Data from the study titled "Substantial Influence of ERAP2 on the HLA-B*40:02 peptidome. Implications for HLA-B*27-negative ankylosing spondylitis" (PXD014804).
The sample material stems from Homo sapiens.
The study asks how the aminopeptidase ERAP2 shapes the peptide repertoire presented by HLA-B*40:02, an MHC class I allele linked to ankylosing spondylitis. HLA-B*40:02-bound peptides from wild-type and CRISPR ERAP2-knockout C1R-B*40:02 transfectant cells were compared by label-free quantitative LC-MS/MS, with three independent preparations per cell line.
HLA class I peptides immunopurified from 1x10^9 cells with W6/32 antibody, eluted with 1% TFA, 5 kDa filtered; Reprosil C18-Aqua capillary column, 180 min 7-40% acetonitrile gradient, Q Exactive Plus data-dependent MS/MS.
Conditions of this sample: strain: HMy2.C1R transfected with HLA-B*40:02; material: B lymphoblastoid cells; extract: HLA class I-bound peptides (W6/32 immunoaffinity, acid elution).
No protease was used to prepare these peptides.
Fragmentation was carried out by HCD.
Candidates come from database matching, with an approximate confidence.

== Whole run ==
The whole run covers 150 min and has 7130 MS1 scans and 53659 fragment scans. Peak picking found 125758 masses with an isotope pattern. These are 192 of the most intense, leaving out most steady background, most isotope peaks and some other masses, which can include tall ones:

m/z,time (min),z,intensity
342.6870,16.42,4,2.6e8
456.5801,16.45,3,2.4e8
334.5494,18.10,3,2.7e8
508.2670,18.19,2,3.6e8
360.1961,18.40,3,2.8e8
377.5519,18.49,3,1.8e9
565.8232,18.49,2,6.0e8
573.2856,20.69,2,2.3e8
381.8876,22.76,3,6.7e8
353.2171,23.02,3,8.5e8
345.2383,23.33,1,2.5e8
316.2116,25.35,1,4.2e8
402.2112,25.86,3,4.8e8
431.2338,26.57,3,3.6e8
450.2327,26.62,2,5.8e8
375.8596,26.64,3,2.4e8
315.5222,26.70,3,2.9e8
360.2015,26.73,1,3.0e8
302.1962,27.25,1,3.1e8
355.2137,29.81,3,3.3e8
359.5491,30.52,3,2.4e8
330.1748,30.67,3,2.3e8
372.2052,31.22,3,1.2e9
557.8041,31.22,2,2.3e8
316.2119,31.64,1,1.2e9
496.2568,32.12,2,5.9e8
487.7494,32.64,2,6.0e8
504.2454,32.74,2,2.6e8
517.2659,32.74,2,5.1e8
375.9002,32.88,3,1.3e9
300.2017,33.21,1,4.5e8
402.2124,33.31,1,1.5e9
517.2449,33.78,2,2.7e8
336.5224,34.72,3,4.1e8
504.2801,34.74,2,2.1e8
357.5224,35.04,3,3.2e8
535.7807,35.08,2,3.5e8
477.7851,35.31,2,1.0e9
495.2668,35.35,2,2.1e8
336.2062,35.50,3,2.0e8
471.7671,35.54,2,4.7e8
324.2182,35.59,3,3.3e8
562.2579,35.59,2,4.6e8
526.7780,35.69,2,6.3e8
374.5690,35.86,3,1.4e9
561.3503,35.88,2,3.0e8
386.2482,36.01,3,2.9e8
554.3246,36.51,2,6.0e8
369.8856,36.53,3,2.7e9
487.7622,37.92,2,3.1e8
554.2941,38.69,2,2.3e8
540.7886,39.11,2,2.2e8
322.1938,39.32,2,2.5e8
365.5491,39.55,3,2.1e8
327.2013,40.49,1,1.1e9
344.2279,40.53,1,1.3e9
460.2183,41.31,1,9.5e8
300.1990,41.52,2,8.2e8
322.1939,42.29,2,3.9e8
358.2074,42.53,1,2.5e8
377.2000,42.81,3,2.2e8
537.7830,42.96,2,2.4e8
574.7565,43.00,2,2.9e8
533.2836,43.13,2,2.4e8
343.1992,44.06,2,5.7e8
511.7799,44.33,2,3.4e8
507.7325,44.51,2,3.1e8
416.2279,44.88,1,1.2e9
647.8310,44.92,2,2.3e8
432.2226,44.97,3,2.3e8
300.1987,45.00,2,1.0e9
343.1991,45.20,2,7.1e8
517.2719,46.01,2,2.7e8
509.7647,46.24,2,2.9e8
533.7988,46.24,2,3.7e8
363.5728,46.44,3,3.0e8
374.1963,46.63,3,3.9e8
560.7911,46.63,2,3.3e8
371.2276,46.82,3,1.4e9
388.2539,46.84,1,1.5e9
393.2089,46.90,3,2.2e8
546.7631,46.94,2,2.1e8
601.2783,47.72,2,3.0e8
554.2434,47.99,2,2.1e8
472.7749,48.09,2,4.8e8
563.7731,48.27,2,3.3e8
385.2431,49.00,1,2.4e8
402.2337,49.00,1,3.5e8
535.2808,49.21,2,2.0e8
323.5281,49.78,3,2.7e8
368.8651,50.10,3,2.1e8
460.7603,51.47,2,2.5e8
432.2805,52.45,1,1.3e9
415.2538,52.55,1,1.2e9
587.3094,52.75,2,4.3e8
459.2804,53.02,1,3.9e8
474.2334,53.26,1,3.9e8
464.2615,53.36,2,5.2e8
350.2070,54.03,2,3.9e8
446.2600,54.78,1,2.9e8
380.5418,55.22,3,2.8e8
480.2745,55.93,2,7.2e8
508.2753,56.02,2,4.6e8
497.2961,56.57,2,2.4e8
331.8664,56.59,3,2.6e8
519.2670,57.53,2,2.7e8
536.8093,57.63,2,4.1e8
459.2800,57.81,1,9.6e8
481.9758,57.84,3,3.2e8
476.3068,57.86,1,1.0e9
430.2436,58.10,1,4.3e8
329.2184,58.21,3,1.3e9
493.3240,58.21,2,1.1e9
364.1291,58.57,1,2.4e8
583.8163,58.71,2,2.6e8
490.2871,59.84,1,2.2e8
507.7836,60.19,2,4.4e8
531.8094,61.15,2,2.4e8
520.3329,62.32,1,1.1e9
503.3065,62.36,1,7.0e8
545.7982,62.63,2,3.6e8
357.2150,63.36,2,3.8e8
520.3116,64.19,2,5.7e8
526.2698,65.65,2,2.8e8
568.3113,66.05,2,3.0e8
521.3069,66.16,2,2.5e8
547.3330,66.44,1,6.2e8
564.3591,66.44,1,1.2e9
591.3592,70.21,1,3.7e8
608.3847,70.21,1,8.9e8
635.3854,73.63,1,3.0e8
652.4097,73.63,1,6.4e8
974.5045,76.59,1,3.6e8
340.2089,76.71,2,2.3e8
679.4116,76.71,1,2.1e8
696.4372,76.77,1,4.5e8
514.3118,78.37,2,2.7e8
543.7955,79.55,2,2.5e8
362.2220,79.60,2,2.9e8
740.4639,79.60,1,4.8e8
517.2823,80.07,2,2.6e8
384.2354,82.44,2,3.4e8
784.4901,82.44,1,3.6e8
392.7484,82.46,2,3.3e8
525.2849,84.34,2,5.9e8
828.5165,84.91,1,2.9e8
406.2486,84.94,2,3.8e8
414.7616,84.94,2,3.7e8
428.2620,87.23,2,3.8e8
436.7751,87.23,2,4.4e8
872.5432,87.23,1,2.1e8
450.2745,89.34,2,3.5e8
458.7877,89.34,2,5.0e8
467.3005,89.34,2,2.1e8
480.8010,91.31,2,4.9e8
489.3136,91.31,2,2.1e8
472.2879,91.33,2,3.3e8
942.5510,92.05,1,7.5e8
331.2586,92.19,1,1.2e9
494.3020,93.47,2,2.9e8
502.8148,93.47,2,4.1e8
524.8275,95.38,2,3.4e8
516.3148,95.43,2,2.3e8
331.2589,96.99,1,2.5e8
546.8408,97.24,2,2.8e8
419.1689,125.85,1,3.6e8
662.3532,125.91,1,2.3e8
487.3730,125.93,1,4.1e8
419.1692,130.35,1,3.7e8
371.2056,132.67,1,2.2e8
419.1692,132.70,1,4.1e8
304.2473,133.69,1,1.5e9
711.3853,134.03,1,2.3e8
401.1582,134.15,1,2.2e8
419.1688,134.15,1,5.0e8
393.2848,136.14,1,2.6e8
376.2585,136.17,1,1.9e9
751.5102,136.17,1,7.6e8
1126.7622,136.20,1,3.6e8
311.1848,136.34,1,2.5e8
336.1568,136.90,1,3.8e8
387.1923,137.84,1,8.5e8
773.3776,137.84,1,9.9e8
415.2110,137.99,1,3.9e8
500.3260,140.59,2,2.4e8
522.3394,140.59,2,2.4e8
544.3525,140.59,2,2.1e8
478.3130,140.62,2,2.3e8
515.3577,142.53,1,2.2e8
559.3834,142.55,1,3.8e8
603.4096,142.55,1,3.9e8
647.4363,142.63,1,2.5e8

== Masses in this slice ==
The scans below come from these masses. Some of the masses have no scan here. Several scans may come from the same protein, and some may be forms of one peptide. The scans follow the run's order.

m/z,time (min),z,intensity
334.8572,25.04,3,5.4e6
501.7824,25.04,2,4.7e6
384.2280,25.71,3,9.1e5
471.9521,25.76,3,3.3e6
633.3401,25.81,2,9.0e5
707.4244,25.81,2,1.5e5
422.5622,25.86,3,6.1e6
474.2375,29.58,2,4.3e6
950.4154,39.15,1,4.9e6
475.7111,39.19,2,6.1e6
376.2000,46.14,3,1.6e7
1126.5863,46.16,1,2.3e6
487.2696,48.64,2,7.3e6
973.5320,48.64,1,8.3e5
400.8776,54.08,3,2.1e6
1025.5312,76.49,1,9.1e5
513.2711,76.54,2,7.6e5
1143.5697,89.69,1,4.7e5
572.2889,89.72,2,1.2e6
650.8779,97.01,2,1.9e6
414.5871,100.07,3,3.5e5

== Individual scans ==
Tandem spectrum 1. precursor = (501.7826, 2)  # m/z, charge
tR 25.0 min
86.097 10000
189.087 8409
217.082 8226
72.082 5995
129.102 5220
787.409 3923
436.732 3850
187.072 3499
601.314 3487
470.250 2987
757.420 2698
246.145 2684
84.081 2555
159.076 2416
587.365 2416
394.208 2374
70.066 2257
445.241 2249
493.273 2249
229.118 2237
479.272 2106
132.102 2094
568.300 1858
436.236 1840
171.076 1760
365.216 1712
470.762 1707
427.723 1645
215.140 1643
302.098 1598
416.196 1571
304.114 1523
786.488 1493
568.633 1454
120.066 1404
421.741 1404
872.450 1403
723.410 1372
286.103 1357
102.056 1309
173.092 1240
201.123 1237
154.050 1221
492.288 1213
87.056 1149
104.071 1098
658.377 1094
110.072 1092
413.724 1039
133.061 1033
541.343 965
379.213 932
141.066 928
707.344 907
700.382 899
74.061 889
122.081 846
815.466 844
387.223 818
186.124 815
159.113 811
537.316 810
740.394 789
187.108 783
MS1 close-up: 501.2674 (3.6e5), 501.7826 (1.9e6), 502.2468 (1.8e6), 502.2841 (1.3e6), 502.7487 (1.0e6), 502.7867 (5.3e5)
Assigned peaks: 132.102 = y1; 246.145 = y2; 786.488 = y7; 217.082 = b2; 757.420 = b7; 379.213 = b7²⁺; 436.236 = b8²⁺; 229.118 = y2-NH3; 740.394 = b7-NH3; 427.723 = b8-NH3²⁺; 189.087 = a2; 493.273 = p-NH3²⁺; 72.082 = imm. V; 84.081 = imm. K-NH3; 86.097 = imm. L/I; 87.056 = imm. N; 102.056 = imm. E
Candidates, best first:
* SEKKANVNL, probability 0.98

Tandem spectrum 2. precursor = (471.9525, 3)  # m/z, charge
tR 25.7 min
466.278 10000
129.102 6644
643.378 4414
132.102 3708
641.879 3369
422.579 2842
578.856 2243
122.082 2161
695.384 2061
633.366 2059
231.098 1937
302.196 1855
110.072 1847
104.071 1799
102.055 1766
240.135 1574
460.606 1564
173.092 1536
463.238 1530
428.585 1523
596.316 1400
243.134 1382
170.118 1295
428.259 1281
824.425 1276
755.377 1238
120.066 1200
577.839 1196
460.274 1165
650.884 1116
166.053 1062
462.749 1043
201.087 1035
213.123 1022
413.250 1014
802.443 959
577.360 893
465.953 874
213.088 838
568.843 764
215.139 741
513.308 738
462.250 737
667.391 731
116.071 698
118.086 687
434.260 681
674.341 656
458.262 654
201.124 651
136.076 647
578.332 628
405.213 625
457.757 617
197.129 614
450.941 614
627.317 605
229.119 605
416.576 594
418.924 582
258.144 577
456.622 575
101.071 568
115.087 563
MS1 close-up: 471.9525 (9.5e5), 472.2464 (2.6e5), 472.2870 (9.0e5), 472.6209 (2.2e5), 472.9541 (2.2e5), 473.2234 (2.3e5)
Assigned peaks: 132.102 = y1; 674.341 = y5; 802.443 = y6; 458.262 = y7²⁺; 578.856 = y9²⁺; 643.378 = y10²⁺; 258.144 = b2; 577.360 = b9²⁺; 641.879 = b10²⁺; 243.134 = y2-H2O; 240.135 = b2-H2O; 568.843 = b9-NH3²⁺; 633.366 = b10-NH3²⁺; 465.953 = p-H2O³⁺; 466.278 = p-NH3³⁺; 101.071 = imm. Q; 102.055 = imm. E
Candidates, best first:
* KEKLIKRQEEL, probability 0.99

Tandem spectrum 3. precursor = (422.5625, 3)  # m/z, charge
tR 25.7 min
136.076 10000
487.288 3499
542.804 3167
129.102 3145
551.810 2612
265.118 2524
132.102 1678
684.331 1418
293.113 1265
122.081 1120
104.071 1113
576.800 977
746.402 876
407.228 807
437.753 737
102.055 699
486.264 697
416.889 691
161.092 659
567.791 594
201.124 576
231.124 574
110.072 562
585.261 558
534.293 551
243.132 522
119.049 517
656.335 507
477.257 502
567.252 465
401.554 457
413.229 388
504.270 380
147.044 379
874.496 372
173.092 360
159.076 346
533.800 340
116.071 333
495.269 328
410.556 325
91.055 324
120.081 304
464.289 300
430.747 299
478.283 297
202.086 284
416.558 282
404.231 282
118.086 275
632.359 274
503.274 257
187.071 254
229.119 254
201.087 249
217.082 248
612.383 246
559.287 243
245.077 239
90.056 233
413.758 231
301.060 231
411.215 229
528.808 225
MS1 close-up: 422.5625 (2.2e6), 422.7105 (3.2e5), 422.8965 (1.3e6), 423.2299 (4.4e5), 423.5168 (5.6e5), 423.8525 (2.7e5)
Assigned peaks: 132.102 = y1; 504.270 = y4; 632.359 = y5; 746.402 = y6; 874.496 = y7; 437.753 = y7²⁺; 487.288 = y8²⁺; 551.810 = y9²⁺; 293.113 = b2; 503.274 = b8²⁺; 567.791 = b9²⁺; 243.132 = y2-H2O; 486.264 = y4-H2O; 478.283 = y8-H2O²⁺; 542.804 = y9-H2O²⁺; 559.287 = b9-NH3²⁺; 265.118 = a2; 416.558 = p-H2O³⁺; 416.889 = p-NH3³⁺; 201.124 = int(EV-CO); 217.082 = int(DE-CO); 229.119 = int(EV); 245.077 = int(DE); 102.055 = imm. E; 136.076 = imm. Y
Candidates, best first:
* YEVKNKKDEL, probability 0.99

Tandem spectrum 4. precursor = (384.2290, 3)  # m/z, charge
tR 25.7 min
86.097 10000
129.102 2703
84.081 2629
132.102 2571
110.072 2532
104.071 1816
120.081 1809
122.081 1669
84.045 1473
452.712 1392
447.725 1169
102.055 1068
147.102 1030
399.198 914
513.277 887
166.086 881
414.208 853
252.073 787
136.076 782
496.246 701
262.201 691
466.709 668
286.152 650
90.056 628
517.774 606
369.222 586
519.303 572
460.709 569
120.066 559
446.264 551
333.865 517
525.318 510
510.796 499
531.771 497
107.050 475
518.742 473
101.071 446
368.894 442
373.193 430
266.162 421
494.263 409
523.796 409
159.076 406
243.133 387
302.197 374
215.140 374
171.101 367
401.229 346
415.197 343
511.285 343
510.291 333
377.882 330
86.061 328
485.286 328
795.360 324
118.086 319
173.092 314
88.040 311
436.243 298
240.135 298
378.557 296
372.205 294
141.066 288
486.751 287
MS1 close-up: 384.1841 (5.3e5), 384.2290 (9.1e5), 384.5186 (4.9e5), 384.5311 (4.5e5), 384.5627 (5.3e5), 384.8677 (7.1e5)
Assigned peaks: 132.102 = y1; 525.318 = y4; 286.152 = b2; 414.208 = b3; 513.277 = b4; 446.264 = b7²⁺; 510.291 = b8²⁺; 243.133 = y2-NH3; 496.246 = b4-NH3; 485.286 = a4; 378.557 = p-NH3³⁺; 84.045 = imm. E-H2O; 84.081 = imm. K-NH3; 86.097 = imm. L/I; 101.071 = imm. Q; 102.055 = imm. E; 110.072 = imm. H
Candidates, best first:
* REQVLHKQL, probability 0.99

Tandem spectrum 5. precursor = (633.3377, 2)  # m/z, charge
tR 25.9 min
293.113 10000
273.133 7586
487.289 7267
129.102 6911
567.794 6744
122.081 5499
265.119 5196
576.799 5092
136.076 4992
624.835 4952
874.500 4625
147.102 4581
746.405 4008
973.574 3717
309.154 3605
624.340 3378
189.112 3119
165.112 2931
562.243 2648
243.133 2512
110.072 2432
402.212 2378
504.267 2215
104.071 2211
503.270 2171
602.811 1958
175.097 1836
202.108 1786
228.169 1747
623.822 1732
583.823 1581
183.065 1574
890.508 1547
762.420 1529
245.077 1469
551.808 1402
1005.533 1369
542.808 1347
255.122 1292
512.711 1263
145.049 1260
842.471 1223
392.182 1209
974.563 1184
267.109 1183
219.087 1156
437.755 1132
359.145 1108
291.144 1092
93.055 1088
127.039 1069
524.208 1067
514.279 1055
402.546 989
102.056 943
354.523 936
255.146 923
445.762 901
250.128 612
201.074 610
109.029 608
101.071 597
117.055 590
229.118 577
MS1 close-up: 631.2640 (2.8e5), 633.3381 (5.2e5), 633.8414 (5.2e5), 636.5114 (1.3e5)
Same neutral mass as scan 3, in a different charge state and at about the same time. The peaks in common include scan 3's b8²⁺, b9²⁺, y4, y6, y7, y7²⁺, y8²⁺ and y9²⁺.
Assigned peaks: 504.267 = y4; 746.405 = y6; 874.500 = y7; 437.755 = y7²⁺; 973.574 = y8; 487.289 = y8²⁺; 551.808 = y9²⁺; 293.113 = b2; 392.182 = b3; 762.420 = b6; 890.508 = b7; 445.762 = b7²⁺; 1005.533 = b8; 503.270 = b8²⁺; 567.794 = b9²⁺; 243.133 = y2-H2O; 542.808 = y9-H2O²⁺; 309.154 = b5-NH3²⁺; 265.119 = a2; 624.340 = p-H2O²⁺; 624.835 = p-NH3²⁺; 228.169 = int(VK); 229.118 = int(EV); 245.077 = int(DE); 102.056 = imm. E; 136.076 = imm. Y
Candidates, best first:
* YEVKNKKDEL, probability 0.90

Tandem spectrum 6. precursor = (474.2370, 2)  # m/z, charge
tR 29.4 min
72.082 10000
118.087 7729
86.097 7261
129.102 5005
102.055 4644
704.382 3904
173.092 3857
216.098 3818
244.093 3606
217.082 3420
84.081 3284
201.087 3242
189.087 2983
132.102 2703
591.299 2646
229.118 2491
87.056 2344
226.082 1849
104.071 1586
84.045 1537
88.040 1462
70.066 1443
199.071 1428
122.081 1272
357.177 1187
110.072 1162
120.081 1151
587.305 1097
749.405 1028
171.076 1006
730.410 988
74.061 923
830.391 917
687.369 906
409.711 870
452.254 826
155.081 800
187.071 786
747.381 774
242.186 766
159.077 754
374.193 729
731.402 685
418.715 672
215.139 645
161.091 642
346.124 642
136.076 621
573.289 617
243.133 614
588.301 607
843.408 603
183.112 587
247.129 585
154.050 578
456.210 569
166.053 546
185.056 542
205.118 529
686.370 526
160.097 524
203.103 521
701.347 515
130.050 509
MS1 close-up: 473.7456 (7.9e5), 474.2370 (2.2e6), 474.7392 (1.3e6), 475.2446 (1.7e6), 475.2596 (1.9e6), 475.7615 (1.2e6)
Assigned peaks: 118.087 = y1; 247.129 = y2; 591.299 = y5; 704.382 = y6; 244.093 = b2; 357.177 = b3; 701.347 = b6; 830.391 = b7; 229.118 = y2-H2O; 573.289 = y5-H2O; 686.370 = y6-H2O; 226.082 = b2-H2O; 87.056 = a1; 216.098 = a2; 189.087 = int(SE-CO); 199.071 = int(SE-H2O); 215.139 = int(EI-CO); 217.082 = int(SE); 242.186 = int(IK); 243.133 = int(EI); 346.124 = int(SEE); 72.082 = imm. V; 84.045 = imm. E-H2O; 84.081 = imm. K-NH3; 86.097 = imm. L/I; 102.055 = imm. E
Candidates, best first:
* NEIKSEEV, probability 0.95

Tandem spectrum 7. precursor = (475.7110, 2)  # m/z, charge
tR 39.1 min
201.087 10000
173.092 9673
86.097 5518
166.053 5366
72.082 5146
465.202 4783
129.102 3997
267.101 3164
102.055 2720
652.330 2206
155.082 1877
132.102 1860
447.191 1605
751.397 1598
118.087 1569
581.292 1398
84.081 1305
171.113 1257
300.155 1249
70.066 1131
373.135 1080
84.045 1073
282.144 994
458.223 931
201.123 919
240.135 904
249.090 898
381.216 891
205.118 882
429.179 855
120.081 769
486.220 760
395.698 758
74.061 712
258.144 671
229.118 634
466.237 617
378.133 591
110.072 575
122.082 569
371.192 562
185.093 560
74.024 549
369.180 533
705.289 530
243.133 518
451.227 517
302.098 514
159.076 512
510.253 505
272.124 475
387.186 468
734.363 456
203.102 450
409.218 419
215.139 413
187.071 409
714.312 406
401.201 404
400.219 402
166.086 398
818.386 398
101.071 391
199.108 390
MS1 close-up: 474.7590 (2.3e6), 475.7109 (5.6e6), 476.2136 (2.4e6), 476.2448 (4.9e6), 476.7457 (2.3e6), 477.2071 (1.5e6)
Assigned peaks: 166.053 = y1; 267.101 = y2; 465.202 = y4; 201.087 = b2; 373.135 = b4; 486.220 = b5; 203.102 = y2-CH4SO; 249.090 = y2-H2O; 401.201 = y4-CH4SO; 447.191 = y4-H2O; 173.092 = a2; 458.223 = a5; 159.076 = int(EG-CO); 171.113 = int(PT-CO); 187.071 = int(EG); 199.108 = int(PT); 201.123 = int(DL-CO); 229.118 = int(DL); 302.098 = int(EGD); 70.066 = imm. P; 74.061 = imm. T; 84.045 = imm. E-H2O; 86.097 = imm. L/I; 102.055 = imm. E
Candidates, best first:
* AEGDLPTTM(ox), probability 0.99
Looks chimeric with: AEVAAEKSF, charge 2, m/z 476.24; its peaks: 166.086 = y1; 300.155 = b3; 371.192 = b4; 381.216 = y3; 510.253 = y4; 581.292 = y5; 652.330 = y6; 751.397 = y7

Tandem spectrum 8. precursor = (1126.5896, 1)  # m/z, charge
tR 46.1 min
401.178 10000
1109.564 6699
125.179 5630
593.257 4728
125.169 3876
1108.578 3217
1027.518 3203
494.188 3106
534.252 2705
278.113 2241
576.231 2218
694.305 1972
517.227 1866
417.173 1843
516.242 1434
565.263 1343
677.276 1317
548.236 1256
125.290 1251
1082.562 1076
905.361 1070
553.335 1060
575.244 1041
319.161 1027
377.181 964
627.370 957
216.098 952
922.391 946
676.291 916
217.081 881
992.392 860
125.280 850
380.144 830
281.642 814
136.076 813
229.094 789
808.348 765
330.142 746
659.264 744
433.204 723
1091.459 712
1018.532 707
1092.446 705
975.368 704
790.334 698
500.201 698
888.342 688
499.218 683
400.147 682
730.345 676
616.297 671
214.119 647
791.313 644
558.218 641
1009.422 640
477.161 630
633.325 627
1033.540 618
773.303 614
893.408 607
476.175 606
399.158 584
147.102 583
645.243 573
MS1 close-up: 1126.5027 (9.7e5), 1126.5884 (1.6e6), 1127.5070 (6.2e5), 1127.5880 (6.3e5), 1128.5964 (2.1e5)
Assigned peaks: 401.178 = b3; 1108.578 = p-H2O; 1109.564 = p-NH3
Candidates, best first:
* REDGSHILTV, probability 0.60
* VNTDSGKLHVG, probability 0.10
Different peptides fit this precursor.
Looks chimeric with: SEYNVTNNSV, charge 1, m/z 1126.50; its peaks: 217.081 = b2; 319.161 = y3; 380.144 = b3; 433.204 = y4; 494.188 = b4; 534.252 = y5; 593.257 = b5; 633.325 = y6; 694.305 = b6; 808.348 = b7; 922.391 = b8; 1009.422 = b9

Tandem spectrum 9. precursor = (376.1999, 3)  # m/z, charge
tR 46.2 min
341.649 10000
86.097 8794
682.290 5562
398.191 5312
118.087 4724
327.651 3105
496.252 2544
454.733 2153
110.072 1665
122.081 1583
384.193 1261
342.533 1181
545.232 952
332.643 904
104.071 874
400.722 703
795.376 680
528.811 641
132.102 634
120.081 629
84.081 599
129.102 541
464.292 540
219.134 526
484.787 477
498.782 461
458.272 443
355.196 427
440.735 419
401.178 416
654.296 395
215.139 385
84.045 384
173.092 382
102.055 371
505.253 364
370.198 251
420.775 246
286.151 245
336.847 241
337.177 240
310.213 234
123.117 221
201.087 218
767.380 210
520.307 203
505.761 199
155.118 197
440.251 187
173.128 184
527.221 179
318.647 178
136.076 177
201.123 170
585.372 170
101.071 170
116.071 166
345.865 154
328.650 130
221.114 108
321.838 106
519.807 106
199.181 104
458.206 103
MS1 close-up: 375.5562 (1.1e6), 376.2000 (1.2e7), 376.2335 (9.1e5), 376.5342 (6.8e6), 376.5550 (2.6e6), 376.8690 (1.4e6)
Assigned peaks: 118.087 = y1; 219.134 = y2; 286.151 = b2; 401.178 = b3; 545.232 = b5; 682.290 = b6; 341.649 = b6²⁺; 795.376 = b7; 398.191 = b7²⁺; 454.733 = b8²⁺; 505.253 = b9²⁺; 201.123 = y2-H2O; 527.221 = b5-H2O; 332.643 = b6-H2O²⁺; 496.252 = b9-H2O²⁺; 654.296 = a6; 767.380 = a7; 370.198 = p-H2O³⁺; 215.139 = int(LT); 84.045 = imm. E-H2O; 86.097 = imm. L/I; 102.055 = imm. E; 110.072 = imm. H
Candidates, best first:
* REDGSHILTV, probability 0.99

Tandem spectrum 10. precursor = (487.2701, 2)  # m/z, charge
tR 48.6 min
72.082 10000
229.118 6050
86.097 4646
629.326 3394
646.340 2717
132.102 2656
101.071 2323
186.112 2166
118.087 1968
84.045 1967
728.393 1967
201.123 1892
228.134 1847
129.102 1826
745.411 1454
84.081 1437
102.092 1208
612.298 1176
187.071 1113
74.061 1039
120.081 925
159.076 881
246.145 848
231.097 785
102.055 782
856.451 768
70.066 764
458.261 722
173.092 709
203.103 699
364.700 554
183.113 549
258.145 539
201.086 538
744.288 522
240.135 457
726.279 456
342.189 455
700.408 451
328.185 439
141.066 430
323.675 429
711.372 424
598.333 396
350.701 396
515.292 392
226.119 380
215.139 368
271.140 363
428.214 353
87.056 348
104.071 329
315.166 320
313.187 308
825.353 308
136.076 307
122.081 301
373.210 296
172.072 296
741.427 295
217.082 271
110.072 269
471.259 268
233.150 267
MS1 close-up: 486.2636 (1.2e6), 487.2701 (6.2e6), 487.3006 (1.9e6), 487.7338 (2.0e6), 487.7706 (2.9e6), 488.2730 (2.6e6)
Assigned peaks: 118.087 = y1; 246.145 = y2; 258.145 = b2; 458.261 = b4; 629.326 = b6; 315.166 = b6²⁺; 728.393 = b7; 364.700 = b7²⁺; 856.451 = b8; 228.134 = y2-H2O; 229.118 = y2-NH3; 328.185 = y3-NH3; 240.135 = b2-H2O; 612.298 = b6-NH3; 711.372 = b7-NH3; 172.072 = int(GN); 183.113 = int(SI-H2O); 201.123 = int(SI); 217.082 = int(ES); 271.140 = int(GNV); 72.082 = imm. V; 84.045 = imm. E-H2O; 84.081 = imm. K-NH3; 86.097 = imm. L/I; 87.056 = imm. N; 101.071 = imm. Q; 102.055 = imm. E
Candidates, best first:
* KESIGNVQV, probability 0.99

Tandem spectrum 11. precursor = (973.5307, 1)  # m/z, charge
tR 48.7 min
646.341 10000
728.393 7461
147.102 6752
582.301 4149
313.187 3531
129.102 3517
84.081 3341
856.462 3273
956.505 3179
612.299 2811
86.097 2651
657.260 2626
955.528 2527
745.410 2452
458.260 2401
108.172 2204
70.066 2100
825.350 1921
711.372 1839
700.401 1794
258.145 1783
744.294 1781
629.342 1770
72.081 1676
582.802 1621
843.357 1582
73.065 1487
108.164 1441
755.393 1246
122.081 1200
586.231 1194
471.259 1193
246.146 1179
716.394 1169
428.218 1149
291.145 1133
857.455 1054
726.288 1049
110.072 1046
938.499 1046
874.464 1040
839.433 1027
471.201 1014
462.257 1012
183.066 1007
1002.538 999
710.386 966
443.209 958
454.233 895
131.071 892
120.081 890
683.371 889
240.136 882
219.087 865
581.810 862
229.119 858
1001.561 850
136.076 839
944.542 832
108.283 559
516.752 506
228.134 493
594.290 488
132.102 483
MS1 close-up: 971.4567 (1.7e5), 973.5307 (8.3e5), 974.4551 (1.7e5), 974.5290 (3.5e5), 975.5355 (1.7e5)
Same neutral mass as scan 10, in a different charge state and at about the same time. The peaks in common include scan 10's b2, b4, b7 and y2.
Assigned peaks: 246.146 = y2; 716.394 = y7; 258.145 = b2; 458.260 = b4; 728.393 = b7; 228.134 = y2-H2O; 612.299 = b6-NH3; 710.386 = b7-H2O; 711.372 = b7-NH3; 839.433 = b8-NH3; 700.401 = a7; 955.528 = p-H2O; 956.505 = p-NH3; 72.081 = imm. V; 84.081 = imm. K-NH3; 86.097 = imm. L/I
Candidates, best first:
* KESIGNVQV, probability 0.99

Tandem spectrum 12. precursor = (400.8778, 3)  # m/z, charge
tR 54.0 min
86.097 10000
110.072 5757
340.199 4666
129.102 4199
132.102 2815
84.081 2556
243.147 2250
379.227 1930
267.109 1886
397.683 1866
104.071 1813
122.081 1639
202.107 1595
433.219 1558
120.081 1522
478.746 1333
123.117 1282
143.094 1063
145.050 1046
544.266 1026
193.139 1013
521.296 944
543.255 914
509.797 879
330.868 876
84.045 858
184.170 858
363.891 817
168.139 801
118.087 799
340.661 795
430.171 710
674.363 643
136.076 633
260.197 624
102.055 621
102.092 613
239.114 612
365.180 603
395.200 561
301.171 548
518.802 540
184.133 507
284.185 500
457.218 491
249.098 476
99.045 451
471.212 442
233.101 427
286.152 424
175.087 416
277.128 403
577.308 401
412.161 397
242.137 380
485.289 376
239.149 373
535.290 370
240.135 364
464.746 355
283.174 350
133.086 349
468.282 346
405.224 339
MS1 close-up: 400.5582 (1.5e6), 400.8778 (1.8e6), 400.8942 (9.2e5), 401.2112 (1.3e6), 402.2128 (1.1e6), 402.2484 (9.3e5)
Assigned peaks: 132.102 = y1; 260.197 = y2; 267.109 = b2; 430.171 = b3; 543.255 = b4; 340.661 = b5²⁺; 397.683 = b6²⁺; 471.212 = b7²⁺; 249.098 = b2-H2O; 412.161 = b3-H2O; 239.114 = a2; 395.200 = p-NH3³⁺; 84.045 = imm. E-H2O; 84.081 = imm. K-NH3; 86.097 = imm. L/I; 102.055 = imm. E; 110.072 = imm. H; 120.081 = imm. F; 136.076 = imm. Y
Candidates, best first:
* HEYIHNFKL, probability 0.99

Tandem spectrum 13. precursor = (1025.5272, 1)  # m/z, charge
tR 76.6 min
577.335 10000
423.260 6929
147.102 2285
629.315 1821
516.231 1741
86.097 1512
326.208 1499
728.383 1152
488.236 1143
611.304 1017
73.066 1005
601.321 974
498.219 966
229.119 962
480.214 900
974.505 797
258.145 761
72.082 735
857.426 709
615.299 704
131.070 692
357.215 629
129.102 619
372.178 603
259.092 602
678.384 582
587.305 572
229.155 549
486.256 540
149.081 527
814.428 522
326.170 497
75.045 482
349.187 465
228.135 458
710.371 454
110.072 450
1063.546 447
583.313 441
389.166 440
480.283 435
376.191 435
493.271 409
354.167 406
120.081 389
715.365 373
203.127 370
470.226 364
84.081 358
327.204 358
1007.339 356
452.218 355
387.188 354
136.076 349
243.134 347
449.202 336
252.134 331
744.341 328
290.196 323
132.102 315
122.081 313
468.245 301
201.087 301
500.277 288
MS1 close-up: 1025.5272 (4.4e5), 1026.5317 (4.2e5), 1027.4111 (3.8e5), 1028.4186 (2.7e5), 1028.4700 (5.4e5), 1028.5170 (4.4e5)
Assigned peaks: 132.102 = y1; 229.155 = y2; 326.208 = y3; 423.260 = y4; 480.283 = y5; 577.335 = y6; 678.384 = y7; 201.087 = b2; 449.202 = b4; 252.134 = int(PGP); 349.187 = int(PGPP); 86.097 = imm. L/I; 120.081 = imm. F
Candidates, best first:
* AEFTPGPPPI, probability 0.99

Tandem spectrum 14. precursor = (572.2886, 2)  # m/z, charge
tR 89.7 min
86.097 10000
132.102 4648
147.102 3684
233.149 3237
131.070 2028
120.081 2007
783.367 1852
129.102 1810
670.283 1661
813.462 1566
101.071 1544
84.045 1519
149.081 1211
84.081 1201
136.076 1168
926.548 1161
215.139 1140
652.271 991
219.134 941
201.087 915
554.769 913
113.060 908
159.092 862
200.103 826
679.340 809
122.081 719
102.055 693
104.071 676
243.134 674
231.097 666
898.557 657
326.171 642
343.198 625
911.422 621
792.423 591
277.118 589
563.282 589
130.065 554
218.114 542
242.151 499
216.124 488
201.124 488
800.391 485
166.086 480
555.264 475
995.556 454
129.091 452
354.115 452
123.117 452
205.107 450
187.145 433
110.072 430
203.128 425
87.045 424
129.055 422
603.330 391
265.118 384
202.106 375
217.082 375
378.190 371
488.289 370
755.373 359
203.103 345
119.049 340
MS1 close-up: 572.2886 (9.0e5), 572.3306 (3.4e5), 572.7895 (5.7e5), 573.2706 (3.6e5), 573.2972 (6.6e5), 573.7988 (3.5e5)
Assigned peaks: 132.102 = y1; 233.149 = y2; 603.330 = y5; 670.283 = b5; 783.367 = b6; 911.422 = b7; 215.139 = y2-H2O; 343.198 = y3-H2O; 652.271 = b5-H2O; 84.045 = a1; 755.373 = a6; 563.282 = p-H2O²⁺; 242.151 = int(IQ); 243.134 = int(EI); 84.081 = imm. K-NH3; 86.097 = imm. L/I; 101.071 = imm. Q; 102.055 = imm. E; 159.092 = imm. W
Candidates, best first:
* (pyro)-QDWKEIQTL, probability 0.90

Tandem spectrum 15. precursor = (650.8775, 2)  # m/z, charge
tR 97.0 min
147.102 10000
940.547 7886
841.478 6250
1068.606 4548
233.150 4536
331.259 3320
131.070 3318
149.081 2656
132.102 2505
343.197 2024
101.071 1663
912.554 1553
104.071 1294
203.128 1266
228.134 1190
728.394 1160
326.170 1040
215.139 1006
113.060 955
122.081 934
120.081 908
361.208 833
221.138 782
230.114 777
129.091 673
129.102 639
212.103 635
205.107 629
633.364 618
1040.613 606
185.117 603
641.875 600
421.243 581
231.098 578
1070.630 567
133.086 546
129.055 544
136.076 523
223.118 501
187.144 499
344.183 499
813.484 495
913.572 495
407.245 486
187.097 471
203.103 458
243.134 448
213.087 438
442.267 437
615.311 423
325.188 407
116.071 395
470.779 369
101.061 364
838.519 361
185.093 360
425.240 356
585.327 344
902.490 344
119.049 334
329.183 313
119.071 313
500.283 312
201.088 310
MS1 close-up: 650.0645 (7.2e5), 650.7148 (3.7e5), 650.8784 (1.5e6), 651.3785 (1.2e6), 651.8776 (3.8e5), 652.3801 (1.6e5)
Assigned peaks: 132.102 = y1; 233.150 = y2; 361.208 = y3; 231.098 = b2; 344.183 = b3; 500.283 = b4; 615.311 = b5; 728.394 = b6; 841.478 = b7; 421.243 = b7²⁺; 940.547 = b8; 470.779 = b8²⁺; 1068.606 = b9; 585.327 = b10²⁺; 215.139 = y2-H2O; 343.197 = y3-H2O; 442.267 = y4-H2O; 213.087 = b2-H2O; 326.170 = b3-H2O; 203.103 = a2; 813.484 = a7; 912.554 = a8; 1040.613 = a9; 641.875 = p-H2O²⁺; 212.103 = int(QT-H2O); 228.134 = int(VQ); 230.114 = int(QT); 243.134 = int(EL); 329.183 = int(VQT); 101.071 = imm. Q
Candidates, best first:
* TELRDLLVQTL, probability 0.99

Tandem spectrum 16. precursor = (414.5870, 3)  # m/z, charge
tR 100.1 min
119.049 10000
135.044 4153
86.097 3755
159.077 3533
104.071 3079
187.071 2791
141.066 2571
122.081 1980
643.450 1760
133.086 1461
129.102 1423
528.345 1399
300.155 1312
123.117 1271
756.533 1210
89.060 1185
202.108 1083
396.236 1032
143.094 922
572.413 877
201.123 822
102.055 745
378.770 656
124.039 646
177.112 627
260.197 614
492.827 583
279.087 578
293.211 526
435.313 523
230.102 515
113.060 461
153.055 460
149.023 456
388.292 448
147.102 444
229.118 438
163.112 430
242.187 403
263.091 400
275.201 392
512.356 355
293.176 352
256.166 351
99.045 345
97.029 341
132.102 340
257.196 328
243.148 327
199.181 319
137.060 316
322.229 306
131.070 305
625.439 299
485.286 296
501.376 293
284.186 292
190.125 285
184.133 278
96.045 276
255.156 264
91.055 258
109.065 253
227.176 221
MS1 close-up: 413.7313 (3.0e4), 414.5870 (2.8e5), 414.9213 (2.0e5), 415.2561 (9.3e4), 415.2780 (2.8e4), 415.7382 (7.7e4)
Assigned peaks: 132.102 = y1; 260.197 = y2; 388.292 = y3; 501.376 = y4; 572.413 = y5; 643.450 = y6; 322.229 = y6²⁺; 756.533 = y7; 378.770 = y7²⁺; 435.313 = y8²⁺; 492.827 = y9²⁺; 528.345 = y10²⁺; 187.071 = b2; 242.187 = y2-H2O; 159.077 = a2; 256.166 = int(LAA); 300.155 = int(ADI); 86.097 = imm. L/I; 102.055 = imm. E
Candidates, best first:
* GEADILAALKKL, probability 0.99

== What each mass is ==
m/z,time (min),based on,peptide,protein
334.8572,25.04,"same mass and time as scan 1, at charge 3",SEKKANVNL,SP140
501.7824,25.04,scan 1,SEKKANVNL,SP140
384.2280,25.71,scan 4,REQVLHKQL,ABRAXAS2
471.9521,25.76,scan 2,KEKLIKRQEEL,SMC3
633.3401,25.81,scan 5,YEVKNKKDEL,SMC3
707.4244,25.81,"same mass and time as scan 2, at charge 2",KEKLIKRQEEL,SMC3
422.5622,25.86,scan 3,YEVKNKKDEL,SMC3
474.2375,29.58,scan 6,NEIKSEEV,DHX9
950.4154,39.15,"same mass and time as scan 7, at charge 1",AEGDLPTTM(ox),DHX9
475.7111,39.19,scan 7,AEGDLPTTM(ox),DHX9
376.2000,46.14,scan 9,REDGSHILTV,DMXL1
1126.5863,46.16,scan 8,REDGSHILTV (uncertain),"DMXL1, if the peptide is right"
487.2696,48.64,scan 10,KESIGNVQV,FXR1
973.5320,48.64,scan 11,KESIGNVQV,FXR1
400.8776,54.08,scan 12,HEYIHNFKL,MAPRE2
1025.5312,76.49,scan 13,AEFTPGPPPI,ZMIZ2
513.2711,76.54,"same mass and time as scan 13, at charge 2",AEFTPGPPPI,ZMIZ2
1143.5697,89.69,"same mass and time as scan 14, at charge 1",(pyro)-QDWKEIQTL,NOP14
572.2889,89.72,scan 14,(pyro)-QDWKEIQTL,NOP14
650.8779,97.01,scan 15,TELRDLLVQTL,CEP43
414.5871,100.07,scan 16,GEADILAALKKL,TRIM26

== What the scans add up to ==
- Scans 2, 3 and 5: 2 peptides of Structural maintenance of chromosomes protein 3 (SMC3, Q9UQE7). These scans cover residues 456-465 and 997-1007 of its 1217 residues.
- Scans 6 and 7: 2 peptides of ATP-dependent RNA helicase A (DHX9, Q08211). These scans cover residues 73-80 and 101-109 of its 1270 residues.